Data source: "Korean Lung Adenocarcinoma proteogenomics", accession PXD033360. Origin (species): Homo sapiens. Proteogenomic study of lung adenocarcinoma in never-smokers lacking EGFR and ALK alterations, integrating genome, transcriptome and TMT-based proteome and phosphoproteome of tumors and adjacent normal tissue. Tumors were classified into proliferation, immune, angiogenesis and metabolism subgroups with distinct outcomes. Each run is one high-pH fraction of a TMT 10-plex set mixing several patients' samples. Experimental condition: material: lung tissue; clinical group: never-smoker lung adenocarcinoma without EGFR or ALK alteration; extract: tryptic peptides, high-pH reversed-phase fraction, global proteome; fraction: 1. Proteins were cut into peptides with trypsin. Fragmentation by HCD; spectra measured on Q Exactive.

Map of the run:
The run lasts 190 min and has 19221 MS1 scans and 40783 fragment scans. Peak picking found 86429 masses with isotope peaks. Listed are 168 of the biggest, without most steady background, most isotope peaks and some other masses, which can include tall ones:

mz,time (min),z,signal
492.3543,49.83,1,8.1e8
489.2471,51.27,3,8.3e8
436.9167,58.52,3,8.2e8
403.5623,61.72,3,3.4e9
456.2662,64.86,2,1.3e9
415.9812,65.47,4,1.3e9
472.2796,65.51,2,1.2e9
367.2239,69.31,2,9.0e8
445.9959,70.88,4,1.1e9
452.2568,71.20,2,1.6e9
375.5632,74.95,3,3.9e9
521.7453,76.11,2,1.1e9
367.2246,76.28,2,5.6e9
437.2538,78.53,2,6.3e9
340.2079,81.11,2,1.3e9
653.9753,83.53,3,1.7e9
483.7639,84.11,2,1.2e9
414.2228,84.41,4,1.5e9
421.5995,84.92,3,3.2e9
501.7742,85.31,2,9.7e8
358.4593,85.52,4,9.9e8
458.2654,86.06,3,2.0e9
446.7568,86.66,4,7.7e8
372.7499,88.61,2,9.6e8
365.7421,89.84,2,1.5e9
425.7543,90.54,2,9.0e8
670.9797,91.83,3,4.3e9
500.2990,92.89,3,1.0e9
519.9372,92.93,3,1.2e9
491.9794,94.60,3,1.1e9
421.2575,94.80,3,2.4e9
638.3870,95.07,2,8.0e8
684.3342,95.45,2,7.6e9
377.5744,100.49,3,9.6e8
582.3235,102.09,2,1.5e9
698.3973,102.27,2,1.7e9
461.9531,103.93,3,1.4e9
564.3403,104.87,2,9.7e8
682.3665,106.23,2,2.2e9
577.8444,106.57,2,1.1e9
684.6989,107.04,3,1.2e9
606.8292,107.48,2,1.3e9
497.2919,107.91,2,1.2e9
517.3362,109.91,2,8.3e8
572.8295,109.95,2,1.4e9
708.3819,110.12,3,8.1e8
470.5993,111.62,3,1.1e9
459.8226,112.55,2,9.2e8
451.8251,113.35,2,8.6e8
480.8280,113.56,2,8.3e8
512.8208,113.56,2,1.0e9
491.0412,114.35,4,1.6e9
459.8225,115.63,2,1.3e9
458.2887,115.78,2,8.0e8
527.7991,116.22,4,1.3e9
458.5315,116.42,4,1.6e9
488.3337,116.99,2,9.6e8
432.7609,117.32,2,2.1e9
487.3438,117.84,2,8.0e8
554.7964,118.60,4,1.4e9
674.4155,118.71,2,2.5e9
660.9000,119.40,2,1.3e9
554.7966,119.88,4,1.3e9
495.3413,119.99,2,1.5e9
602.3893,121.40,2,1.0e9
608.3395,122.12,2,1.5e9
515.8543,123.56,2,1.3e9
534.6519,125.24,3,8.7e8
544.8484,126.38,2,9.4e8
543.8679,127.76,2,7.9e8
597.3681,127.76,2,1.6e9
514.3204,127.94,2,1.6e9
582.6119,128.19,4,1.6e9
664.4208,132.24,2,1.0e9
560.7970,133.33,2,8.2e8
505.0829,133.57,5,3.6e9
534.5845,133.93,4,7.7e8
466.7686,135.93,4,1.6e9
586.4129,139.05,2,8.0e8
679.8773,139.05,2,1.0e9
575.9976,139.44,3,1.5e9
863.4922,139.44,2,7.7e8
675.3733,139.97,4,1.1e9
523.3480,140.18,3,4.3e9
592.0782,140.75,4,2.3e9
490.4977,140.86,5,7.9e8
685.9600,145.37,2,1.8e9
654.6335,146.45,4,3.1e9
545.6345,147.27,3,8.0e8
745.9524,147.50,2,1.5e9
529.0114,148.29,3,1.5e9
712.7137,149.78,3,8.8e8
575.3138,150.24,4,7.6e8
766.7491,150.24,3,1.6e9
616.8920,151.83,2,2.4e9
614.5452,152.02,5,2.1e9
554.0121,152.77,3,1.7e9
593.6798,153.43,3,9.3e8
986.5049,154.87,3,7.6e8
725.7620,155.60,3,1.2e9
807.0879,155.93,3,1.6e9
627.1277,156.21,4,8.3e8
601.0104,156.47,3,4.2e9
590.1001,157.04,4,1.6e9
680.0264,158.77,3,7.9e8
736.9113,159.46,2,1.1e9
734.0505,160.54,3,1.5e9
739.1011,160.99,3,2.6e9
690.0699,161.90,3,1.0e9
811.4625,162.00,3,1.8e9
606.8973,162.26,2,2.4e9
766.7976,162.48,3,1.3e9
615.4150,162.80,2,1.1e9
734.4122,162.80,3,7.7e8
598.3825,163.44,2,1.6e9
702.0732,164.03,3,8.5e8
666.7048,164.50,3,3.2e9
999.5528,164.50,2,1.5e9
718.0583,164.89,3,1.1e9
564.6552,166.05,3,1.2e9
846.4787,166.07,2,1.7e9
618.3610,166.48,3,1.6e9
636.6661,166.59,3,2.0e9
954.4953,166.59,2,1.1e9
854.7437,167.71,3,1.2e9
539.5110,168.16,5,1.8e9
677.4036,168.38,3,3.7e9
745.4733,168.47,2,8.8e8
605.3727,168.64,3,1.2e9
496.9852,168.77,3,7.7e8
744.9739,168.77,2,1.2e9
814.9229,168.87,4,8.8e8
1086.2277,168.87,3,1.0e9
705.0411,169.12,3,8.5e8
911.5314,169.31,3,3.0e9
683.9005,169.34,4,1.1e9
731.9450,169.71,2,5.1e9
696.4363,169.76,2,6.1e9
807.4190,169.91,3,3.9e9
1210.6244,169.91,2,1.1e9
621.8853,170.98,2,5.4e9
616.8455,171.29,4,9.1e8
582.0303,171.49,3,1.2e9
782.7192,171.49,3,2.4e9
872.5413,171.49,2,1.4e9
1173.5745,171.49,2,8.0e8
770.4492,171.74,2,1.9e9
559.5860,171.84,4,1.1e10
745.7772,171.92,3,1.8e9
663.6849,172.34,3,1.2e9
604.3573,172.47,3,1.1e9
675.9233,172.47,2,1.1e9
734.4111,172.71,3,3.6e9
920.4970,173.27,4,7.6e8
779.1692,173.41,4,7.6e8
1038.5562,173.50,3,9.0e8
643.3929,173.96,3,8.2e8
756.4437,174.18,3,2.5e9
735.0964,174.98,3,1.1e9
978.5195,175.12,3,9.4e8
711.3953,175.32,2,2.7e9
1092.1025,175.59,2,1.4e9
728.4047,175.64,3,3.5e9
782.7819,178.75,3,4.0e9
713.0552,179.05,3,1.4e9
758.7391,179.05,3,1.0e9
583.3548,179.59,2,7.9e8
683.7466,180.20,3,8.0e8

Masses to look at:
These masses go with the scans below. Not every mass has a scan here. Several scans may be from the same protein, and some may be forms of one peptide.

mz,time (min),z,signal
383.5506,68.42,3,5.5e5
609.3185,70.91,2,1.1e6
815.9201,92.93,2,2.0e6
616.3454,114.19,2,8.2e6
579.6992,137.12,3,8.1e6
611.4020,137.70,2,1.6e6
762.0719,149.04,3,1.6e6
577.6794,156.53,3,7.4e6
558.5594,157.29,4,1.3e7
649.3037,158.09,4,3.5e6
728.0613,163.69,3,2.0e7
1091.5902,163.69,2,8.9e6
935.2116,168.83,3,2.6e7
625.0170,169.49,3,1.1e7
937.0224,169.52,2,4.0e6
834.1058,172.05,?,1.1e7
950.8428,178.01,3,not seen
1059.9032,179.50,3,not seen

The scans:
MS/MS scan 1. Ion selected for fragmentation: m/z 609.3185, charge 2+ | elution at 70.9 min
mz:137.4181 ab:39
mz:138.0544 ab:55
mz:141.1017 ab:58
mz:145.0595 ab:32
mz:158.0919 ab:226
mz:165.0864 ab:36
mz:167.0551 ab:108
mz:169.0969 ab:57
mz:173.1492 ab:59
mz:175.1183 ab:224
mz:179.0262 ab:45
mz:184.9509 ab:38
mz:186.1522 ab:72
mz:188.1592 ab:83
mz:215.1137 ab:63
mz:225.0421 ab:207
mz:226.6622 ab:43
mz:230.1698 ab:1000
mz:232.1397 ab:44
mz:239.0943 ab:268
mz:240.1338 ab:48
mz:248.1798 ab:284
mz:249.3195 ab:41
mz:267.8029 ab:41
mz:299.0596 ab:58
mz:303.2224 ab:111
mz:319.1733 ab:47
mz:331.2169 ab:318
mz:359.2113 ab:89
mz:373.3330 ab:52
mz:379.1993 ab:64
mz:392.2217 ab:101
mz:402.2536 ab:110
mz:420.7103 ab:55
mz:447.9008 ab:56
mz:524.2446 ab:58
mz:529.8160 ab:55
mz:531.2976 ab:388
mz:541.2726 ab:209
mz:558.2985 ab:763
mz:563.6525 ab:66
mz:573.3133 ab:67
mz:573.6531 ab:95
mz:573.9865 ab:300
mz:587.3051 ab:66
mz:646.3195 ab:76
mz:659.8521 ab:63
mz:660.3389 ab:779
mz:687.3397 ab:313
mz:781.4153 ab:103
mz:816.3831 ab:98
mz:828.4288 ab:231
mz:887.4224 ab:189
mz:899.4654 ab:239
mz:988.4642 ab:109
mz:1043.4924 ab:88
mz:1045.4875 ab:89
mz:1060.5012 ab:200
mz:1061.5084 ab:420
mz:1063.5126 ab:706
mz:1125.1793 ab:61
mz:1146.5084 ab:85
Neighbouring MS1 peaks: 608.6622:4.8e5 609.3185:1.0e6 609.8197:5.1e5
Fragment annotation: 230.1698 whole tag, 660.3389 b4, 558.2985 y6, 531.2976 b3, 331.2169 b1, 687.3397 y7, 899.4654 b7, 828.4288 b6, 158.0919 y1-NH3, 175.1183 y1, 541.2726 y6-NH3, 887.4224 y9, 303.2224 a1, 402.2536 b2, 816.3831 y8, 215.1137 y2-NH3, 141.1017 int PA-CO, 169.0969 int PA, 240.1338 int PAA, 319.1733 y3, 232.1397 y2, 145.0595 int SG
Candidate: [TMT6plex]-TAEEPAASGR, 0.99

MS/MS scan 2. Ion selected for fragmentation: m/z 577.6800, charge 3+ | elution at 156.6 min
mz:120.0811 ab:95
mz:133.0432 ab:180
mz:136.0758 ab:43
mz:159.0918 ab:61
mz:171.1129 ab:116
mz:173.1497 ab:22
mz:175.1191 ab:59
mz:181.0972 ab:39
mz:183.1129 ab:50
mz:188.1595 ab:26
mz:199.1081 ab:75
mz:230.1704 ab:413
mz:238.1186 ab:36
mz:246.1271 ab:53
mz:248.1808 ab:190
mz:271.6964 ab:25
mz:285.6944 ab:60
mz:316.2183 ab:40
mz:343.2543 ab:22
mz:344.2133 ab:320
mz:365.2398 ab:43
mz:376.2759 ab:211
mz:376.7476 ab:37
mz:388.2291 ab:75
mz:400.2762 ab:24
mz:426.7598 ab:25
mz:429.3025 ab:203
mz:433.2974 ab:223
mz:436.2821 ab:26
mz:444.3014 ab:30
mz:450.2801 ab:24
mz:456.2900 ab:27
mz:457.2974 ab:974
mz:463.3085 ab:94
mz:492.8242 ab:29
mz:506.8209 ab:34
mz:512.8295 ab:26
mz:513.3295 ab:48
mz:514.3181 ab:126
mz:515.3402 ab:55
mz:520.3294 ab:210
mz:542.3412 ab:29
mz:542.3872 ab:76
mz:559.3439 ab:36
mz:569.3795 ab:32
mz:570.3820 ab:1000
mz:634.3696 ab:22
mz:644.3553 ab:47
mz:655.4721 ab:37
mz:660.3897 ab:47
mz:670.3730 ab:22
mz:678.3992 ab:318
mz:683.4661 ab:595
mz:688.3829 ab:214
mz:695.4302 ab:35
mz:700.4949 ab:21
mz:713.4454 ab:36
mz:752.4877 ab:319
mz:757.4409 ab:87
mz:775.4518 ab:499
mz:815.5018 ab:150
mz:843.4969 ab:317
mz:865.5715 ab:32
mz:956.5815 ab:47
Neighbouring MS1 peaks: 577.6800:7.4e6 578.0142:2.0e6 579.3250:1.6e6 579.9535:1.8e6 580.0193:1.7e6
Fragment annotation: 570.3820 b3, 457.2974 b2, 683.4661 b4, 775.4518 y6, 230.1704 whole tag, 344.2133 b1, 678.3992 y5, 843.4969 b5, 433.2974 y2, 376.2759 y1, 520.3294 y3, 429.3025 a2, 133.0432 immonium C(cam), 815.5018 a5, 171.1129 int PT-CO, 757.4409 y6-H2O, 542.3872 a3, 388.2291 y6²⁺, 199.1081 int PT, 660.3897 y5-H2O, 956.5815 b6, 316.2183 a1, 181.0972 int PT-H2O, 655.4721 a4, 559.3439 y4-H2O
Candidate: [TMT6plex]-NIIIC[Carbamidomethyl]LPTGSGK[TMT6plex], 0.99

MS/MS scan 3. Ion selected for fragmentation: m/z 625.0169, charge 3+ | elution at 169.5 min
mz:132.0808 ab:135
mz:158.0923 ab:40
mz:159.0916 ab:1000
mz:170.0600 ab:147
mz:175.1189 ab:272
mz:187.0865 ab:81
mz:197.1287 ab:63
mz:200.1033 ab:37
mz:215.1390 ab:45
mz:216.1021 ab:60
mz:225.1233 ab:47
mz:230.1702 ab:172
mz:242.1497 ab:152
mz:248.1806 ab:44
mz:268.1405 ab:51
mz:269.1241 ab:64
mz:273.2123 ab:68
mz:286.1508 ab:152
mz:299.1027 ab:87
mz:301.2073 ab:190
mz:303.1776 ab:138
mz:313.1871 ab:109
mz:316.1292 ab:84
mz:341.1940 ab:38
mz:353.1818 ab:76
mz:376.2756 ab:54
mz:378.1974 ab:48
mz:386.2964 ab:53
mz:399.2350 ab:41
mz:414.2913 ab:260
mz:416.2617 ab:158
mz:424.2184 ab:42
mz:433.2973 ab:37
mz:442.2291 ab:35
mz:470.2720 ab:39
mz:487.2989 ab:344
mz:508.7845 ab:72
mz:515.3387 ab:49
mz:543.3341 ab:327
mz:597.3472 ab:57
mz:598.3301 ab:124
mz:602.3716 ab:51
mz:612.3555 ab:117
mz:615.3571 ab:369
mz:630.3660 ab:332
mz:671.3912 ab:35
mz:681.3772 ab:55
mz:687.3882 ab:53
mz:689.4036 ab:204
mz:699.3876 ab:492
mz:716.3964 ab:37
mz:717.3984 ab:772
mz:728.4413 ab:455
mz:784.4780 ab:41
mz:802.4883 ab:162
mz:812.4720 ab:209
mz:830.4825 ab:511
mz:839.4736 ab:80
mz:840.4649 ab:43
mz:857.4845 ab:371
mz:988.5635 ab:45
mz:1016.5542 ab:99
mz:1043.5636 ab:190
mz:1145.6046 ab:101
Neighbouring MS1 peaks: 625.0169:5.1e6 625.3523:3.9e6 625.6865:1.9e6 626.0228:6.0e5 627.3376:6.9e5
Fragment annotation: 159.0916 immonium W, 717.3984 b5, 830.4825 b6, 699.3876 b5-H2O, 728.4413 y6, 857.4845 y7, 615.3571 y5, 487.2989 y4, 630.3660 b4, 543.3341 b3, 175.1189 y1, 414.2913 b2, 812.4720 b6-H2O, 689.4036 a5, 301.2073 b1, 1043.5636 y8, 230.1702 whole tag, 802.4883 a6, 416.2617 y3, 286.1508 y2-NH3, 242.1497 int LQ, 303.1776 y2, 598.3301 y5-NH3, 612.3555 b4-H2O, 313.1871 int LQA, 1145.6046 b8, 1016.5542 b7, 316.1292 int WE, 839.4736 y7-H2O, 273.2123 a1, 386.2964 a2, 602.3716 a4, 515.3387 a3, 988.5635 a7, 840.4649 y7-NH3, 399.2350 y3-NH3, 158.0923 y1-NH3, 470.2720 y4-NH3, 200.1033 int QA, 442.2291 int ELQA
Candidate: [TMT6plex]-ALESSLWELQALQR, 0.99

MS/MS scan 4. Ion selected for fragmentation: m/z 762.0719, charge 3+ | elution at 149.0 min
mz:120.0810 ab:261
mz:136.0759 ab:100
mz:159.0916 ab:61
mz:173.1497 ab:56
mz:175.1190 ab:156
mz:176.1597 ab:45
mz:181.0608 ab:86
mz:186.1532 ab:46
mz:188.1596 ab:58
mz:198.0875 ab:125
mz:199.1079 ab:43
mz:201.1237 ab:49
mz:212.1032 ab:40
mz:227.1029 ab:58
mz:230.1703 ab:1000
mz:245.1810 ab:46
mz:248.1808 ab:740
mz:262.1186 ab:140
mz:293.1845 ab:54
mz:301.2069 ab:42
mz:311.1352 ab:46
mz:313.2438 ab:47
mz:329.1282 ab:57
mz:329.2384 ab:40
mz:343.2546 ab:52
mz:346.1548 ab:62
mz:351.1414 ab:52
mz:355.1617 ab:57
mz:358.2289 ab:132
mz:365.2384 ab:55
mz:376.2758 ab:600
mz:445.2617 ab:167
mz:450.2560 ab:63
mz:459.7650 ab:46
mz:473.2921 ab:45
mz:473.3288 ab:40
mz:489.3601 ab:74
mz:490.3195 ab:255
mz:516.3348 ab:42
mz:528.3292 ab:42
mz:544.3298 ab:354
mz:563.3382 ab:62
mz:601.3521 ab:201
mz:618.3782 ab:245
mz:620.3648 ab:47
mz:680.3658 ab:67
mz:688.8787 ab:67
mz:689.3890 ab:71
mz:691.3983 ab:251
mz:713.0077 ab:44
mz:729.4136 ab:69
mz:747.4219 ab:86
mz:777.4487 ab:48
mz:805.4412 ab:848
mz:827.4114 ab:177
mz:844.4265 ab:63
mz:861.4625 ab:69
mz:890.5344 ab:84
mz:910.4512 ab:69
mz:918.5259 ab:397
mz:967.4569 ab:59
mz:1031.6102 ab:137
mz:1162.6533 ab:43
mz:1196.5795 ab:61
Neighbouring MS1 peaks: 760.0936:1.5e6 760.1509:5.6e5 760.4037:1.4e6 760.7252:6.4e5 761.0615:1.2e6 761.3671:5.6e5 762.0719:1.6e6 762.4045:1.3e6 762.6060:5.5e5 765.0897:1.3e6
Fragment annotation: 230.1703 whole tag, 805.4412 b5, 376.2758 y1, 918.5259 b6, 544.3298 b3, 120.0810 immonium F, 490.3195 y2, 691.3983 b4, 618.3782 y3, 601.3521 y3-NH3, 445.2617 b2, 262.1186 int FN, 1031.6102 b7, 358.2289 b1, 747.4219 y4, 890.5344 a6, 729.4136 y4-H2O, 861.4625 y5, 777.4487 a5, 473.2921 y2-NH3, 1162.6533 b8, 516.3348 a3
Candidate: [TMT6plex]-QSVFNIIMNM[Oxidation]NEQNK[TMT6plex], 0.80; alternatively [TMT6plex]-QSVFNIIM[Oxidation]NMNEQNK[TMT6plex], 0.10
The site of the modification is ambiguous.

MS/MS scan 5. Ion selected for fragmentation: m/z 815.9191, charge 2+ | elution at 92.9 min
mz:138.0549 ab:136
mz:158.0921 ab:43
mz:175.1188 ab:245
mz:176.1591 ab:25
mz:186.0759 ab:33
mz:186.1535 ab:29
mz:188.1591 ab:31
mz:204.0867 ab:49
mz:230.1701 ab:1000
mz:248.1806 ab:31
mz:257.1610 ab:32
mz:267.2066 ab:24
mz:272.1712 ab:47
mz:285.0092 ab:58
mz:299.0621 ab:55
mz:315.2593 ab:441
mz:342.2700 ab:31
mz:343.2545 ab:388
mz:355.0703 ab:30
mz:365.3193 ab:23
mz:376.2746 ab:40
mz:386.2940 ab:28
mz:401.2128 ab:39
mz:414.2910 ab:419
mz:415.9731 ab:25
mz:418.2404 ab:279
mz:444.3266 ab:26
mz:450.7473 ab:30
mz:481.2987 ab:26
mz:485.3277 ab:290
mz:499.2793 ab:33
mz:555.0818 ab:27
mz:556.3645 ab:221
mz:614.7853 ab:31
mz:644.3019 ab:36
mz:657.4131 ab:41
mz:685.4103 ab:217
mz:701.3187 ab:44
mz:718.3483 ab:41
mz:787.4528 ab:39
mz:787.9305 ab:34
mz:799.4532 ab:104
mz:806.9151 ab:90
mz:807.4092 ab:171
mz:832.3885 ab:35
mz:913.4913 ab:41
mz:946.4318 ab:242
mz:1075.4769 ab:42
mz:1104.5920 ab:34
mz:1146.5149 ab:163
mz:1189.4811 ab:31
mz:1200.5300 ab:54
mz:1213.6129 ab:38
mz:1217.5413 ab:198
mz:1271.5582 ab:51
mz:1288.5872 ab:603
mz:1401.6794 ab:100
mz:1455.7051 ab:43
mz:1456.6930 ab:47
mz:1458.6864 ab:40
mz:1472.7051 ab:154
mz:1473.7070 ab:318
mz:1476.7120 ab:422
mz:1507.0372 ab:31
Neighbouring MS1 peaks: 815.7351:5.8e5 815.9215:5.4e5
Fragment annotation: 230.1701 whole tag, 1288.5872 y13, 315.2593 a1, 414.2910 b2, 343.2545 b1, 485.3277 b3, 418.2404 y4, 175.1188 y1, 946.4318 y9, 556.3645 b4, 685.4103 b5, 1217.5413 y12, 807.4092 prec-NH3²⁺, 1146.5149 y11, 799.4532 b6, 806.9151 prec-H2O²⁺, 1200.5300 y12-NH3, 1271.5582 y13-NH3, 701.3187 y7-NH3, 158.0921 y1-NH3, 1075.4769 y10, 913.4913 b7, 657.4131 a5, 718.3483 y7, 401.2128 y4-NH3, 1213.6129 b10, 644.3019 y6-NH3, 832.3885 y8, 257.1610 y2-NH3, 386.2940 a2
Candidate: [TMT6plex]-IAAAENNGNESGVR, 0.99

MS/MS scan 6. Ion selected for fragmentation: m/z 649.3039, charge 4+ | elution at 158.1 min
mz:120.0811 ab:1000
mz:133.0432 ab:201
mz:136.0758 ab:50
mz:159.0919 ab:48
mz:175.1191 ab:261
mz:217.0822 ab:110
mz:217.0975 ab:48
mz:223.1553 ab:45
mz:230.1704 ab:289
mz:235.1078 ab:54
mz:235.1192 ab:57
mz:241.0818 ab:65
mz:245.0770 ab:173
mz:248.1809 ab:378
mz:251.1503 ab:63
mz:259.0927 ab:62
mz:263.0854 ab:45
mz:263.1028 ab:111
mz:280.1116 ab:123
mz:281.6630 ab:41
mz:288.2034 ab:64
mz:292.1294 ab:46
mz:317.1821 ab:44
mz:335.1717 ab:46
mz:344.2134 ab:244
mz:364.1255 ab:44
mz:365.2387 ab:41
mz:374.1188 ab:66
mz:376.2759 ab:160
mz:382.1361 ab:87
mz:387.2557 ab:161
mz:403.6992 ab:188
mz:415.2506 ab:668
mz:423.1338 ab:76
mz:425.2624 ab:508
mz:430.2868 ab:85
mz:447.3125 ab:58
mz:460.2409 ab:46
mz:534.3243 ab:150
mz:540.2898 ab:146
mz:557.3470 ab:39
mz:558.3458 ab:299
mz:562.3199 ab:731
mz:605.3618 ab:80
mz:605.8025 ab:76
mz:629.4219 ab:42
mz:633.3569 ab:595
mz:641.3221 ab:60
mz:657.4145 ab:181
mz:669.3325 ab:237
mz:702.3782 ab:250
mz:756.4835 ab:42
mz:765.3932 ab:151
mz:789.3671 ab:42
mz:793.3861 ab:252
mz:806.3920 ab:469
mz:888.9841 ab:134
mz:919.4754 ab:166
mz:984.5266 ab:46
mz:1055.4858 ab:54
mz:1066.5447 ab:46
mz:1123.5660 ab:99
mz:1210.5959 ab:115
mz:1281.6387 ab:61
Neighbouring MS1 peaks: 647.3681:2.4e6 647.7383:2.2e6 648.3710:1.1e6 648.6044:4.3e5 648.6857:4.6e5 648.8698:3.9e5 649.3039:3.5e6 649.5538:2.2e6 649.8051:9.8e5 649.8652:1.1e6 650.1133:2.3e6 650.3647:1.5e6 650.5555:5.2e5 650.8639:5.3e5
Fragment annotation: 120.0811 immonium F, 562.3199 b3, 415.2506 b2, 633.3569 b4, 425.2624 y3, 806.3920 y6, 230.1704 whole tag, 175.1191 y1, 793.3861 b5, 344.2134 b1, 669.3325 y5, 133.0432 immonium C(cam), 403.6992 y6²⁺, 245.0770 int DE, 919.4754 y7, 387.2557 a2, 765.3932 a5, 534.3243 a3, 540.2898 y4, 1210.5959 y10, 263.1028 int FD, 217.0822 int DE-CO, 1123.5660 y9, 382.1361 int HED, 605.3618 a4, 605.8025 y10²⁺, 423.1338 int C[Carbamidomethyl]FD, 374.1188 int DEE, 241.0818 int EE-H2O, 288.2034 y2, 251.1503 int IH, 259.0927 int EE, 1281.6387 y11, 641.3221 y11²⁺, 1055.4858 b7, 235.1078 int FD-CO, 335.1717 y5²⁺, 292.1294 int SGF, 1066.5447 y8, 460.2409 y7²⁺, 223.1553 int IH-CO, 364.1255 int HED-H2O, 789.3671 y6-NH3
Candidate: [TMT6plex]-NAFAC[Carbamidomethyl]FDEEASGFIHEDHLR, 0.99

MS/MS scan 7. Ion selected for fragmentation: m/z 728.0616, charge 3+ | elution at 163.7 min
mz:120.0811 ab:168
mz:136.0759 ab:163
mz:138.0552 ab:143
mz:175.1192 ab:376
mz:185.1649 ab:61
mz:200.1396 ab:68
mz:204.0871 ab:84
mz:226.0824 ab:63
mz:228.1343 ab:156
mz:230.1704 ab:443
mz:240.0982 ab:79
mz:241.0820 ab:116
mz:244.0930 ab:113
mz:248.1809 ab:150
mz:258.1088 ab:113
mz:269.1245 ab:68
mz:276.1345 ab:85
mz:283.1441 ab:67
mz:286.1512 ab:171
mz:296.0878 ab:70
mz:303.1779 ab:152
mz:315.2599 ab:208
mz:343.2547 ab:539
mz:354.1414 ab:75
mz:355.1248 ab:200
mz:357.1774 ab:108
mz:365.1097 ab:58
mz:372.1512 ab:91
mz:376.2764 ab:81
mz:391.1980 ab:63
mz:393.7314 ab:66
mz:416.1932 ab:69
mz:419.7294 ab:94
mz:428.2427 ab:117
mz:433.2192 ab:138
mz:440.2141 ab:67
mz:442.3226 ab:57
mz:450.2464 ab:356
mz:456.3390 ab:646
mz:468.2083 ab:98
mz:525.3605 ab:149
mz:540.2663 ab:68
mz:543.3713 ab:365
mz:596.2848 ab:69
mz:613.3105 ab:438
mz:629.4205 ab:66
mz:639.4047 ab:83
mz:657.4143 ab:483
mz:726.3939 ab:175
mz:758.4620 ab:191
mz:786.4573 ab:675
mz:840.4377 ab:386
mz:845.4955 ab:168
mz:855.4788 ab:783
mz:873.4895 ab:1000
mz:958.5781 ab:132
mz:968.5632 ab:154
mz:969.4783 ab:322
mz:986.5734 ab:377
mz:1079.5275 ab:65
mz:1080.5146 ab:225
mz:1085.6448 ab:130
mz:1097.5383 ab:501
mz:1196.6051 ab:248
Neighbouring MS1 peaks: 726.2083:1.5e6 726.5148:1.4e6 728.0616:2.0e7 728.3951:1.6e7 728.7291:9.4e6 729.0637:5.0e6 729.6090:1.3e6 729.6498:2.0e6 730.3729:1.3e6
Fragment annotation: 873.4895 b6, 855.4788 b6-H2O, 786.4573 b5, 456.3390 b2, 343.2547 b1, 1097.5383 y8, 657.4143 b4, 230.1704 whole tag, 613.3105 y4, 840.4377 y6, 986.5734 b7, 175.1192 y1, 543.3713 b3, 450.2464 y3, 969.4783 y7, 1196.6051 y9, 1080.5146 y8-NH3, 315.2599 a1, 758.4620 a5, 726.3939 y5, 286.1512 y2-NH3, 845.4955 a6, 120.0811 immonium F, 136.0759 immonium Y, 228.1343 int VQ, 968.5632 b7-H2O, 303.1779 y2, 525.3605 b3-H2O, 433.2192 y3-NH3, 958.5781 a7, 1085.6448 b8, 244.0930 int NE, 258.1088 int QE, 357.1774 int VQE, 372.1512 int QEN, 276.1345 int FQ, 639.4047 b4-H2O, 240.0982 int QE-H2O, 354.1414 int QEN-H2O, 596.2848 y4-NH3, 200.1396 int VQ-CO, 540.2663 y8-H2O²⁺, 629.4205 a4, 1079.5275 y8-H2O, 226.0824 int NE-H2O, 391.1980 int NLY
Candidate: [TMT6plex]-ILSNESLVQENLYFQR, 0.99

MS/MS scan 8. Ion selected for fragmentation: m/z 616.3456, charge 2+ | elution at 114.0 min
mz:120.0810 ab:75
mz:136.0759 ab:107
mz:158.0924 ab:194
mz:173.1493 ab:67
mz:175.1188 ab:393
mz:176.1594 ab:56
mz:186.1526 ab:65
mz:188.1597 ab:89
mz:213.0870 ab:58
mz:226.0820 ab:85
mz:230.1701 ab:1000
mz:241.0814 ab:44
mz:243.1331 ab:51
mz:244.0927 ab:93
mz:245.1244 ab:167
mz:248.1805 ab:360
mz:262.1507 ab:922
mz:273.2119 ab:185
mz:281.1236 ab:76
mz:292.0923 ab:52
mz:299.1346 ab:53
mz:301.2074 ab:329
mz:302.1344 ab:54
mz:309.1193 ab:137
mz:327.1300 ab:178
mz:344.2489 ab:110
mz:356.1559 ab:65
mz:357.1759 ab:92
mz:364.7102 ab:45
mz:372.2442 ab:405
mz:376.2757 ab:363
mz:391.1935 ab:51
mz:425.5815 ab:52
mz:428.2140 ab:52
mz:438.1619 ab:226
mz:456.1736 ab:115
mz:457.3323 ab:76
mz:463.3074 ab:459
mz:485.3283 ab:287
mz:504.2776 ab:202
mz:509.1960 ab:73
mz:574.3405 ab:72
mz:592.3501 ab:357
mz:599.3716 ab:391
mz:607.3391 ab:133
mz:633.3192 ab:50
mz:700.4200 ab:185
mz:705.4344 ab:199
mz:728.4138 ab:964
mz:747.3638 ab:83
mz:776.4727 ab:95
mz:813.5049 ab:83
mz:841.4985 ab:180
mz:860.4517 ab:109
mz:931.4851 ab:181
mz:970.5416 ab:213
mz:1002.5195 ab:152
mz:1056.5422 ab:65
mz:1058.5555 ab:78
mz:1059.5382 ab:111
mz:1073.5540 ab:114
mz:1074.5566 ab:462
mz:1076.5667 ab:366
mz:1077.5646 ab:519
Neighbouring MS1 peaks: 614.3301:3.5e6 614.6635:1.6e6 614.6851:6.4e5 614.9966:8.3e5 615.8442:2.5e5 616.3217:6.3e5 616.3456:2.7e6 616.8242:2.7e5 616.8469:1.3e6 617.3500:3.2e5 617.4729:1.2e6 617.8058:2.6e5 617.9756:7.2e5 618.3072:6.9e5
Fragment annotation: 230.1701 whole tag, 728.4138 b5, 262.1507 y2, 372.2442 b2, 175.1188 y1, 599.3716 b4, 301.2074 b1, 485.3283 b3, 970.5416 b7, 504.2776 y4, 158.0924 y1-NH3, 700.4200 a5, 273.2119 a1, 931.4851 y8, 841.4985 b6, 245.1244 y2-NH3, 607.3391 prec-H2O²⁺, 344.2489 a2, 860.4517 y7, 244.0927 int NE, 357.1759 int LNE, 226.0820 int NE-H2O, 747.3638 y6, 813.5049 a6, 457.3323 a3, 428.2140 int ALNE, 243.1331 int EI, 391.1935 y3, 633.3192 y5
Candidate: [TMT6plex]-AALNEIESR, 0.99

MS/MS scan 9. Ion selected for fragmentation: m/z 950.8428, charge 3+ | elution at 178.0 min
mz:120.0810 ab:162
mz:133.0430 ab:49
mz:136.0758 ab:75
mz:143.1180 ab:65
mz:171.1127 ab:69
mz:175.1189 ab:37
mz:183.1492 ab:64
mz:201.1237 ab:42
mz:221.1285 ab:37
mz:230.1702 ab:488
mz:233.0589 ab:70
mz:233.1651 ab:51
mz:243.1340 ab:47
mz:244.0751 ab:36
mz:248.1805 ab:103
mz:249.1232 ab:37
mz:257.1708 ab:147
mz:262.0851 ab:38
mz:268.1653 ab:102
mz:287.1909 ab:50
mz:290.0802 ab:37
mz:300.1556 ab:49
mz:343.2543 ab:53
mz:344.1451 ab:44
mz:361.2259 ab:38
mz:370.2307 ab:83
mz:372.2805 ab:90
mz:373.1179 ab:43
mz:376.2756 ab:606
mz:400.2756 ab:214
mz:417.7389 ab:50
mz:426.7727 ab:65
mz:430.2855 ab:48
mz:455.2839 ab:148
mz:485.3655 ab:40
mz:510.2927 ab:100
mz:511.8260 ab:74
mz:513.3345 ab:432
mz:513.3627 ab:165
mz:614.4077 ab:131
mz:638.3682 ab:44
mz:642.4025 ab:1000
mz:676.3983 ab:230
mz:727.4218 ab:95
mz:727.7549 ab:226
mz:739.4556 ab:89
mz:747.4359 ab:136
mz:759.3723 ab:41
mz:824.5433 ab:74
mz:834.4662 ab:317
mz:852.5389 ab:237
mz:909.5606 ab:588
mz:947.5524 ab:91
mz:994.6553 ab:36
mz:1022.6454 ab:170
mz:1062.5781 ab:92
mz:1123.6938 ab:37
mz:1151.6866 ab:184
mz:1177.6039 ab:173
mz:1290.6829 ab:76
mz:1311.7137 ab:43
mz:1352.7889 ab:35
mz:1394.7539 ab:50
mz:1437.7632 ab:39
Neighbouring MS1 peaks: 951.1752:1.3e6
Fragment annotation: 642.4025 b4, 376.2756 y1, 909.5606 b7, 230.1702 whole tag, 513.3345 y2, 834.4662 y5, 852.5389 b6, 676.3983 y3, 400.2756 b2, 1151.6866 b9, 1177.6039 y8, 1022.6454 b8, 513.3627 b3, 120.0810 immonium F, 257.1708 y2²⁺, 747.4359 y4, 614.4077 a4, 268.1653 int PLG, 510.2927 int PLGLE, 1062.5781 y7, 947.5524 y6, 372.2805 a2, 739.4556 b5, 1290.6829 y9, 136.0758 immonium Y, 824.5433 a6, 171.1127 int LG, 143.1180 int LG-CO, 287.1909 b1, 417.7389 y5²⁺, 1394.7539 b11-H2O, 133.0430 immonium C(cam), 300.1556 int GLE, 243.1340 int LE, 344.1451 int IDD, 1311.7137 b10, 201.1237 int IS, 485.3655 a3, 1437.7632 y10, 262.0851 int C[Carbamidomethyl]T, 221.1285 int TF-CO, 1123.6938 a9, 290.0802 int EC[Carbamidomethyl], 249.1232 int TF, 244.0751 int C[Carbamidomethyl]T-H2O, 994.6553 a8
Candidate: [TMT6plex]-GLLEPLGLEC[Carbamidomethyl]TFIDDISAYHK[TMT6plex] at M+1, 0.99

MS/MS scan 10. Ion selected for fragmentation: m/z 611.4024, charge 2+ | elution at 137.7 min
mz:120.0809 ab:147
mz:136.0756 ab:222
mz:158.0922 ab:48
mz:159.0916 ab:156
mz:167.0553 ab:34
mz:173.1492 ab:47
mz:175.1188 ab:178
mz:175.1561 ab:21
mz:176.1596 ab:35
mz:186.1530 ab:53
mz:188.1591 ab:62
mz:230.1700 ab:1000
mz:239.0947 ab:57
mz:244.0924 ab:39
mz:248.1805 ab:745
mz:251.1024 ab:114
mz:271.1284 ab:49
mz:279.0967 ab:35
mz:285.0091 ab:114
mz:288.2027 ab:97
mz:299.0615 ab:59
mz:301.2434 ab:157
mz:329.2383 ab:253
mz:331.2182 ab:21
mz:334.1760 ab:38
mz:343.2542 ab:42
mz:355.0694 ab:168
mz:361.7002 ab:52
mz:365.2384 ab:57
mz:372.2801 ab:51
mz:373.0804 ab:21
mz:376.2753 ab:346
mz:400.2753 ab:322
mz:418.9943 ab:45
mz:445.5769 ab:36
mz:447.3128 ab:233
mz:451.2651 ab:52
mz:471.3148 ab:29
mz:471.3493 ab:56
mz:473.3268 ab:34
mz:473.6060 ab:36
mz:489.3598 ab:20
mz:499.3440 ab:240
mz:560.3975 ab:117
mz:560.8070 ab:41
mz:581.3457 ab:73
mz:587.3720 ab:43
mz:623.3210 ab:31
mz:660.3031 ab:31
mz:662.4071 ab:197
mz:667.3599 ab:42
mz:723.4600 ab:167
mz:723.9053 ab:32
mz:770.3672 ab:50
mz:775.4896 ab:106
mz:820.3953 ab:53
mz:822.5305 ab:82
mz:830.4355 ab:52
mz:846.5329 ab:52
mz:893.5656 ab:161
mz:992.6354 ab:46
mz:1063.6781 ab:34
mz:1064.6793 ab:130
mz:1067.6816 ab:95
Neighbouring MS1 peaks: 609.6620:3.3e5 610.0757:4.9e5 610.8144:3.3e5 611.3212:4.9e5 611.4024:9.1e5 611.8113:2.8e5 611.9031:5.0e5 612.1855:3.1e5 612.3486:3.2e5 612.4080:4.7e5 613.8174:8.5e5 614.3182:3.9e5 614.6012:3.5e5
Fragment annotation: 230.1700 whole tag, 376.2753 y1, 400.2753 b2, 329.2383 b1, 499.3440 b3, 447.3128 y2, 136.0756 immonium Y, 662.4071 b4, 723.4600 y4, 893.5656 y6, 301.2434 a1, 560.3975 y3, 775.4896 b5, 822.5305 y5, 471.3493 a3, 846.5329 b6, 372.2801 a2, 334.1760 int AVY
Candidate: [TMT6plex]-VAVYIAK[TMT6plex], 0.99

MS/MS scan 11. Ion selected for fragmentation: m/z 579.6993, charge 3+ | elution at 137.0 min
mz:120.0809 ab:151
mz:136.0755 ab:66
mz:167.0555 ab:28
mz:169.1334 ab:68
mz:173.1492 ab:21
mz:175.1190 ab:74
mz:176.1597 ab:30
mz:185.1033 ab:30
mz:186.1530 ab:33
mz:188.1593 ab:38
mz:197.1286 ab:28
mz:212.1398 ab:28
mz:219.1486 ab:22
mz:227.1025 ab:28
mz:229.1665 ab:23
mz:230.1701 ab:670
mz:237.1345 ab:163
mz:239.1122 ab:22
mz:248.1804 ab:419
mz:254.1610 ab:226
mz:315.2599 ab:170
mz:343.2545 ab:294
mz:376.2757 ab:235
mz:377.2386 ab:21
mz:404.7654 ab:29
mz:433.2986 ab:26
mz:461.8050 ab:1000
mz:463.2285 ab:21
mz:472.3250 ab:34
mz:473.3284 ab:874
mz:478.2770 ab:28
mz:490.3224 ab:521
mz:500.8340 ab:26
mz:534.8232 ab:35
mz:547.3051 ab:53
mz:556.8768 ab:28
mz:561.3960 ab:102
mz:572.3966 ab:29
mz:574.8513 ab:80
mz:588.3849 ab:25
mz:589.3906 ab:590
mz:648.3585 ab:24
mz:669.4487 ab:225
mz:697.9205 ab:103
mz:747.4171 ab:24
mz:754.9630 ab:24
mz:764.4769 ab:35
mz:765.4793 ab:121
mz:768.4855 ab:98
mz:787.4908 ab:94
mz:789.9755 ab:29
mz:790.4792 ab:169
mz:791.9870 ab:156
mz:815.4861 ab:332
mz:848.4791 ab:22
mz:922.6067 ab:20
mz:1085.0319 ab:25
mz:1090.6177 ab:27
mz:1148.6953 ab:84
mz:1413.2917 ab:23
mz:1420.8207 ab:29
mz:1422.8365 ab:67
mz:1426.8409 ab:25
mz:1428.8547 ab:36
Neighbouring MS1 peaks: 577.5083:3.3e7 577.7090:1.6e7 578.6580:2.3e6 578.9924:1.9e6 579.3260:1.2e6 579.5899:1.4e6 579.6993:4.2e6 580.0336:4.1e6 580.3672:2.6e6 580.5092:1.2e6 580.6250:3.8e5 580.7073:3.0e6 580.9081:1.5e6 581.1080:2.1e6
Fragment annotation: 461.8050 y6²⁺, 473.3284 y2, 230.1701 whole tag, 589.3906 b3, 490.3224 b2, 815.4861 b5, 343.2545 b1, 376.2757 y1, 254.1610 int PR, 669.4487 y4, 315.2599 a1, 120.0809 immonium F, 697.9205 y10²⁺, 561.3960 a3, 787.4908 a5, 1148.6953 y8, 574.8513 y8²⁺, 169.1334 int VP-CO, 534.8232 b7²⁺, 572.3966 y3, 404.7654 y5-NH3²⁺, 227.1025 int PE, 197.1286 int VP, 922.6067 y6
Candidate: [TMT6plex]-LFVPEPRPVPK[TMT6plex], 0.99

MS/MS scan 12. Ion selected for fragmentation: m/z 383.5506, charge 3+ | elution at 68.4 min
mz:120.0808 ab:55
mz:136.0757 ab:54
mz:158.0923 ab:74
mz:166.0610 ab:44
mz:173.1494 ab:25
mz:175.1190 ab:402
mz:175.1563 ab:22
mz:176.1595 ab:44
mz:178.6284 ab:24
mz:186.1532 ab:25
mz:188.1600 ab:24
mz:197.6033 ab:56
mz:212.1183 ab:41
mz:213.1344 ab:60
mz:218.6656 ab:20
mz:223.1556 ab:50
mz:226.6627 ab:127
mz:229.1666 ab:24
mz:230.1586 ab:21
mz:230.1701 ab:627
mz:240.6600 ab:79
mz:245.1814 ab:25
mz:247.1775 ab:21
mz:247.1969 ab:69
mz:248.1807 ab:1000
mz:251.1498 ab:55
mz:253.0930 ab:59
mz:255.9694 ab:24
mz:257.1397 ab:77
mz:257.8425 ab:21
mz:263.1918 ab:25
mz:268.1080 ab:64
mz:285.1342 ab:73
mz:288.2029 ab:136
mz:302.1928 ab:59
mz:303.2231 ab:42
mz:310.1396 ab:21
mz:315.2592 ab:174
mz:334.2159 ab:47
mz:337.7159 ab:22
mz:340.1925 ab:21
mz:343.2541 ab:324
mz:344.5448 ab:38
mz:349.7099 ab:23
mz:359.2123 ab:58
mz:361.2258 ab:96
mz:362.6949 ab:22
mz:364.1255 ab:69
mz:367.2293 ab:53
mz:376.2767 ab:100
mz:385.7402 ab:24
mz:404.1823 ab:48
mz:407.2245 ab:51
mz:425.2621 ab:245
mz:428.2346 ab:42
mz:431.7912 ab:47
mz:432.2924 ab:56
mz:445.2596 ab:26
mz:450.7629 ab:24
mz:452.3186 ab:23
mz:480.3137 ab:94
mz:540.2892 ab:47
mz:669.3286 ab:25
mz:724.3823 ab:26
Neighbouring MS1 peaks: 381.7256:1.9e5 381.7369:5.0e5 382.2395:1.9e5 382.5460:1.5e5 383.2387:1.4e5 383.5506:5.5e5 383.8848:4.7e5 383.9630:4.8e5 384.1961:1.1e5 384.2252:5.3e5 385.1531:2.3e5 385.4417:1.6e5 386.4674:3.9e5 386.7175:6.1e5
Compared with scan 6, this peptide measures about 1445.56 Da lighter. Recurring here: that scan's y1, y2, y3, y4 and y5.
Fragment annotation: 230.1701 whole tag, 175.1190 y1, 343.2541 b1, 425.2621 y3, 315.2592 a1, 288.2029 y2, 480.3137 b2, 240.6600 b2²⁺, 158.0923 y1-NH3, 213.1344 y3²⁺, 540.2892 y4, 724.3823 b4, 669.3286 y5, 452.3186 a2, 362.6949 b4²⁺
Candidate: [TMT6plex]-IHEDHLR, 0.99

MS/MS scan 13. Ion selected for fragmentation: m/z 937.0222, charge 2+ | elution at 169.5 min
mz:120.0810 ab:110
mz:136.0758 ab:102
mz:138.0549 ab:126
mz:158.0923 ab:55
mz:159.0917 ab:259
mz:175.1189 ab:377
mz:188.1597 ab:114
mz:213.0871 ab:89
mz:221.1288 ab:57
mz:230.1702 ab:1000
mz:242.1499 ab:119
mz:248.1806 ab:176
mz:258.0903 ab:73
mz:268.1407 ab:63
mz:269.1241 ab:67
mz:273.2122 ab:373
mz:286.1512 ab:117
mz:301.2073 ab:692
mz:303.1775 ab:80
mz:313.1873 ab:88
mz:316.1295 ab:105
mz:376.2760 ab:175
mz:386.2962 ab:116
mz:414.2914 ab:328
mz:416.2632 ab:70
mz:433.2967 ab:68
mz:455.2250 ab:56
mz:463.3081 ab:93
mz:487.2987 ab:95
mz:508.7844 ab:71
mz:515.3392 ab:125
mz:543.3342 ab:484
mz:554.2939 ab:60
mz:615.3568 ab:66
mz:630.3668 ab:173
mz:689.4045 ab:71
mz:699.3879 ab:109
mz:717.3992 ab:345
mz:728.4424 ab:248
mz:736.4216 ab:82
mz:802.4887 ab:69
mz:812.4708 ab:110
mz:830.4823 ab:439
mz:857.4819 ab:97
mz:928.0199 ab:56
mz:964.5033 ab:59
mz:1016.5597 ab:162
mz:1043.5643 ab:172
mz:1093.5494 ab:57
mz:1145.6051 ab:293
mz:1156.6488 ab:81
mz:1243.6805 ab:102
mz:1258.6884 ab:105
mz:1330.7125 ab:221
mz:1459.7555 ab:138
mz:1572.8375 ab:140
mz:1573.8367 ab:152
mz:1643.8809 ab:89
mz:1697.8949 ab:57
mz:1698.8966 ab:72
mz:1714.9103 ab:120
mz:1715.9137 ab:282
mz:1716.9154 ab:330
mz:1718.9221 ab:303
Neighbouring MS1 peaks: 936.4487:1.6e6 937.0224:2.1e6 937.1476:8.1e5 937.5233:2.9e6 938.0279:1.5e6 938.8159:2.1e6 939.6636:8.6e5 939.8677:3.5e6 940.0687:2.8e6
Same neutral mass as scan 3, at another charge and at about the same time. Recurring here: scan 3's y1, y2, y3, y4, y5, y6, y7 and y8.
Fragment annotation: 230.1702 whole tag, 301.2073 b1, 543.3342 b3, 830.4823 b6, 175.1189 y1, 273.2122 a1, 717.3992 b5, 414.2914 b2, 1145.6051 b8, 159.0917 immonium W, 728.4424 y6, 1330.7125 y11, 630.3668 b4, 1043.5643 y8, 1016.5597 b7, 1573.8367 y13 13C, 1572.8375 y13, 1459.7555 y12, 515.3392 a3, 242.1499 int LQ, 286.1512 y2-NH3, 386.2962 a2, 812.4708 b6-H2O, 699.3879 b5-H2O, 316.1295 int WE, 1258.6884 b9, 1243.6805 y10, 857.4819 y7, 487.2987 y4, 313.1873 int LQA, 1156.6488 y9, 303.1775 y2, 689.4045 a5, 416.2632 y3, 802.4887 a6, 615.3568 y5, 928.0199 prec-H2O²⁺, 158.0923 y1-NH3
Candidate: [TMT6plex]-ALESSLWELQALQR, 0.99

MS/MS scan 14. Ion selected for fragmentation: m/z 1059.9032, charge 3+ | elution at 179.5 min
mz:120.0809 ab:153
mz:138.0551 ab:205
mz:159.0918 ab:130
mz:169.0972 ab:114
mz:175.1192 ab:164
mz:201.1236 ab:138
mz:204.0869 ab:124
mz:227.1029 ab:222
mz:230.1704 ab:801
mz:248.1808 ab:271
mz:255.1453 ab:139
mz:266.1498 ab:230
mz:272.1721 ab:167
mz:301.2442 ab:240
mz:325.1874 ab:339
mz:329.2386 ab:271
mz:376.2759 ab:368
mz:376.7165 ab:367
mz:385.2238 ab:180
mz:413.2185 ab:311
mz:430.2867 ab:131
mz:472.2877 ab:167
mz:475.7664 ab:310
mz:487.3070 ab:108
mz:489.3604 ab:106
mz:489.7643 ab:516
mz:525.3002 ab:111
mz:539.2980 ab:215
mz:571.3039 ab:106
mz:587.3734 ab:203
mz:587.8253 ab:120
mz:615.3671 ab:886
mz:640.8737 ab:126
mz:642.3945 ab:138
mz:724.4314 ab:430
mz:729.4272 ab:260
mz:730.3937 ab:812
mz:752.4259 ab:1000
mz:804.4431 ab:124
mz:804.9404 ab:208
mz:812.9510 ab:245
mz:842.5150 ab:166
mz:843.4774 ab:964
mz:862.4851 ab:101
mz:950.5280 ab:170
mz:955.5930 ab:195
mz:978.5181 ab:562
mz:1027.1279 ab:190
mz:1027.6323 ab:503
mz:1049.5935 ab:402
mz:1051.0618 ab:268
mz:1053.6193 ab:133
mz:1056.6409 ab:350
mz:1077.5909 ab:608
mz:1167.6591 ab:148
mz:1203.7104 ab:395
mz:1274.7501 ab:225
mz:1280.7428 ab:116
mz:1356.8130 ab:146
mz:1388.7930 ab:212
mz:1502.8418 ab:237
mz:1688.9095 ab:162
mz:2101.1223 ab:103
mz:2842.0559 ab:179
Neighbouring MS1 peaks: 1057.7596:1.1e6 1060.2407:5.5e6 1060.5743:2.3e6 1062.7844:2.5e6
Fragment annotation: 752.4259 b5, 615.3671 b4, 230.1704 whole tag, 1077.5909 b8, 978.5181 b7, 489.7643 b7²⁺, 724.4314 a5, 1049.5935 a8, 1203.7104 y11, 376.7165 b5²⁺, 1056.6409 y10, 413.2185 int PPAF, 329.2386 b1, 1051.0618 y19²⁺, 729.4272 y7, 301.2442 a1, 1502.8418 y14, 266.1498 int PPA, 1274.7501 y12, 227.1029 int PE, 539.2980 b8²⁺, 1388.7930 y13, 587.3734 a4, 955.5930 y9, 950.5280 a7, 472.2877 y4, 272.1721 y2, 842.5150 y8, 175.1192 y1, 1688.9095 y15, 120.0809 immonium F, 255.1453 y2-NH3, 642.3945 y6, 201.1236 int LS, 430.2867 b2, 159.0918 immonium W, 587.8253 b9²⁺, 169.0972 int PA, 487.3070 b3, 2101.1223 y19
Candidate: [TMT6plex]-VTGQHPEVPPAFWNNAFTLLSAVSLPR, 0.99

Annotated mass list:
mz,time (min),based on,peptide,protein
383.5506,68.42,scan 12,[TMT6plex]-IHEDHLR,MYL9
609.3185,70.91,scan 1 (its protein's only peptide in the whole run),[TMT6plex]-TAEEPAASGR,INCENP (rests on one peptide)
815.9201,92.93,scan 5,[TMT6plex]-IAAAENNGNESGVR,IFIH1
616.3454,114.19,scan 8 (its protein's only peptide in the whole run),[TMT6plex]-AALNEIESR,STX11 (rests on one peptide)
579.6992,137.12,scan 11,[TMT6plex]-LFVPEPRPVPK[TMT6plex],RALGAPB
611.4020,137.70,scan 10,[TMT6plex]-VAVYIAK[TMT6plex],IFIH1
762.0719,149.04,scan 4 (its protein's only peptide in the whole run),[TMT6plex]-QSVFNIIMNM[Oxidation]NEQNK[TMT6plex] (site uncertain),MTMR6 (rests on one peptide)
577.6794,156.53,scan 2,[TMT6plex]-NIIIC[Carbamidomethyl]LPTGSGK[TMT6plex],IFIH1
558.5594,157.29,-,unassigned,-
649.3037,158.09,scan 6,[TMT6plex]-NAFAC[Carbamidomethyl]FDEEASGFIHEDHLR,MYL9
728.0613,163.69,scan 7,[TMT6plex]-ILSNESLVQENLYFQR,PADI2
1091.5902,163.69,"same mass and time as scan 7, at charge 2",[TMT6plex]-ILSNESLVQENLYFQR,PADI2
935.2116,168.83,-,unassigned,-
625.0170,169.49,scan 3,[TMT6plex]-ALESSLWELQALQR,NOC4L
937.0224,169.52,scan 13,[TMT6plex]-ALESSLWELQALQR,NOC4L
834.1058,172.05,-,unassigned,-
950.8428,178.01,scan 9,[TMT6plex]-GLLEPLGLEC[Carbamidomethyl]TFIDDISAYHK[TMT6plex] at M+1,PADI2
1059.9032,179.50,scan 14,[TMT6plex]-VTGQHPEVPPAFWNNAFTLLSAVSLPR,NOC4L

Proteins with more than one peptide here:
- Scans 2, 5 and 10: 3 peptides of Interferon-induced helicase C domain-containing protein 1 (IFIH1, Q9BYX4). These scans cover residues 152-165, 324-335 and 338-344 of its 1025 residues.
- Scans 3, 13 and 14: 2 peptides of Nucleolar complex protein 4 homolog (NOC4L, Q9BVI4). These scans cover residues 195-221 and 430-443 of its 516 residues.
- Scans 6 and 12: 2 peptides of Myosin regulatory light polypeptide 9 (MYL9, P24844). These scans cover residues 105-124 of its 172 residues.
- Scans 7 and 9: 2 peptides of Protein-arginine deiminase type-2 (PADI2, Q9Y2J8). These scans cover residues 531-546 and 620-640 of its 665 residues.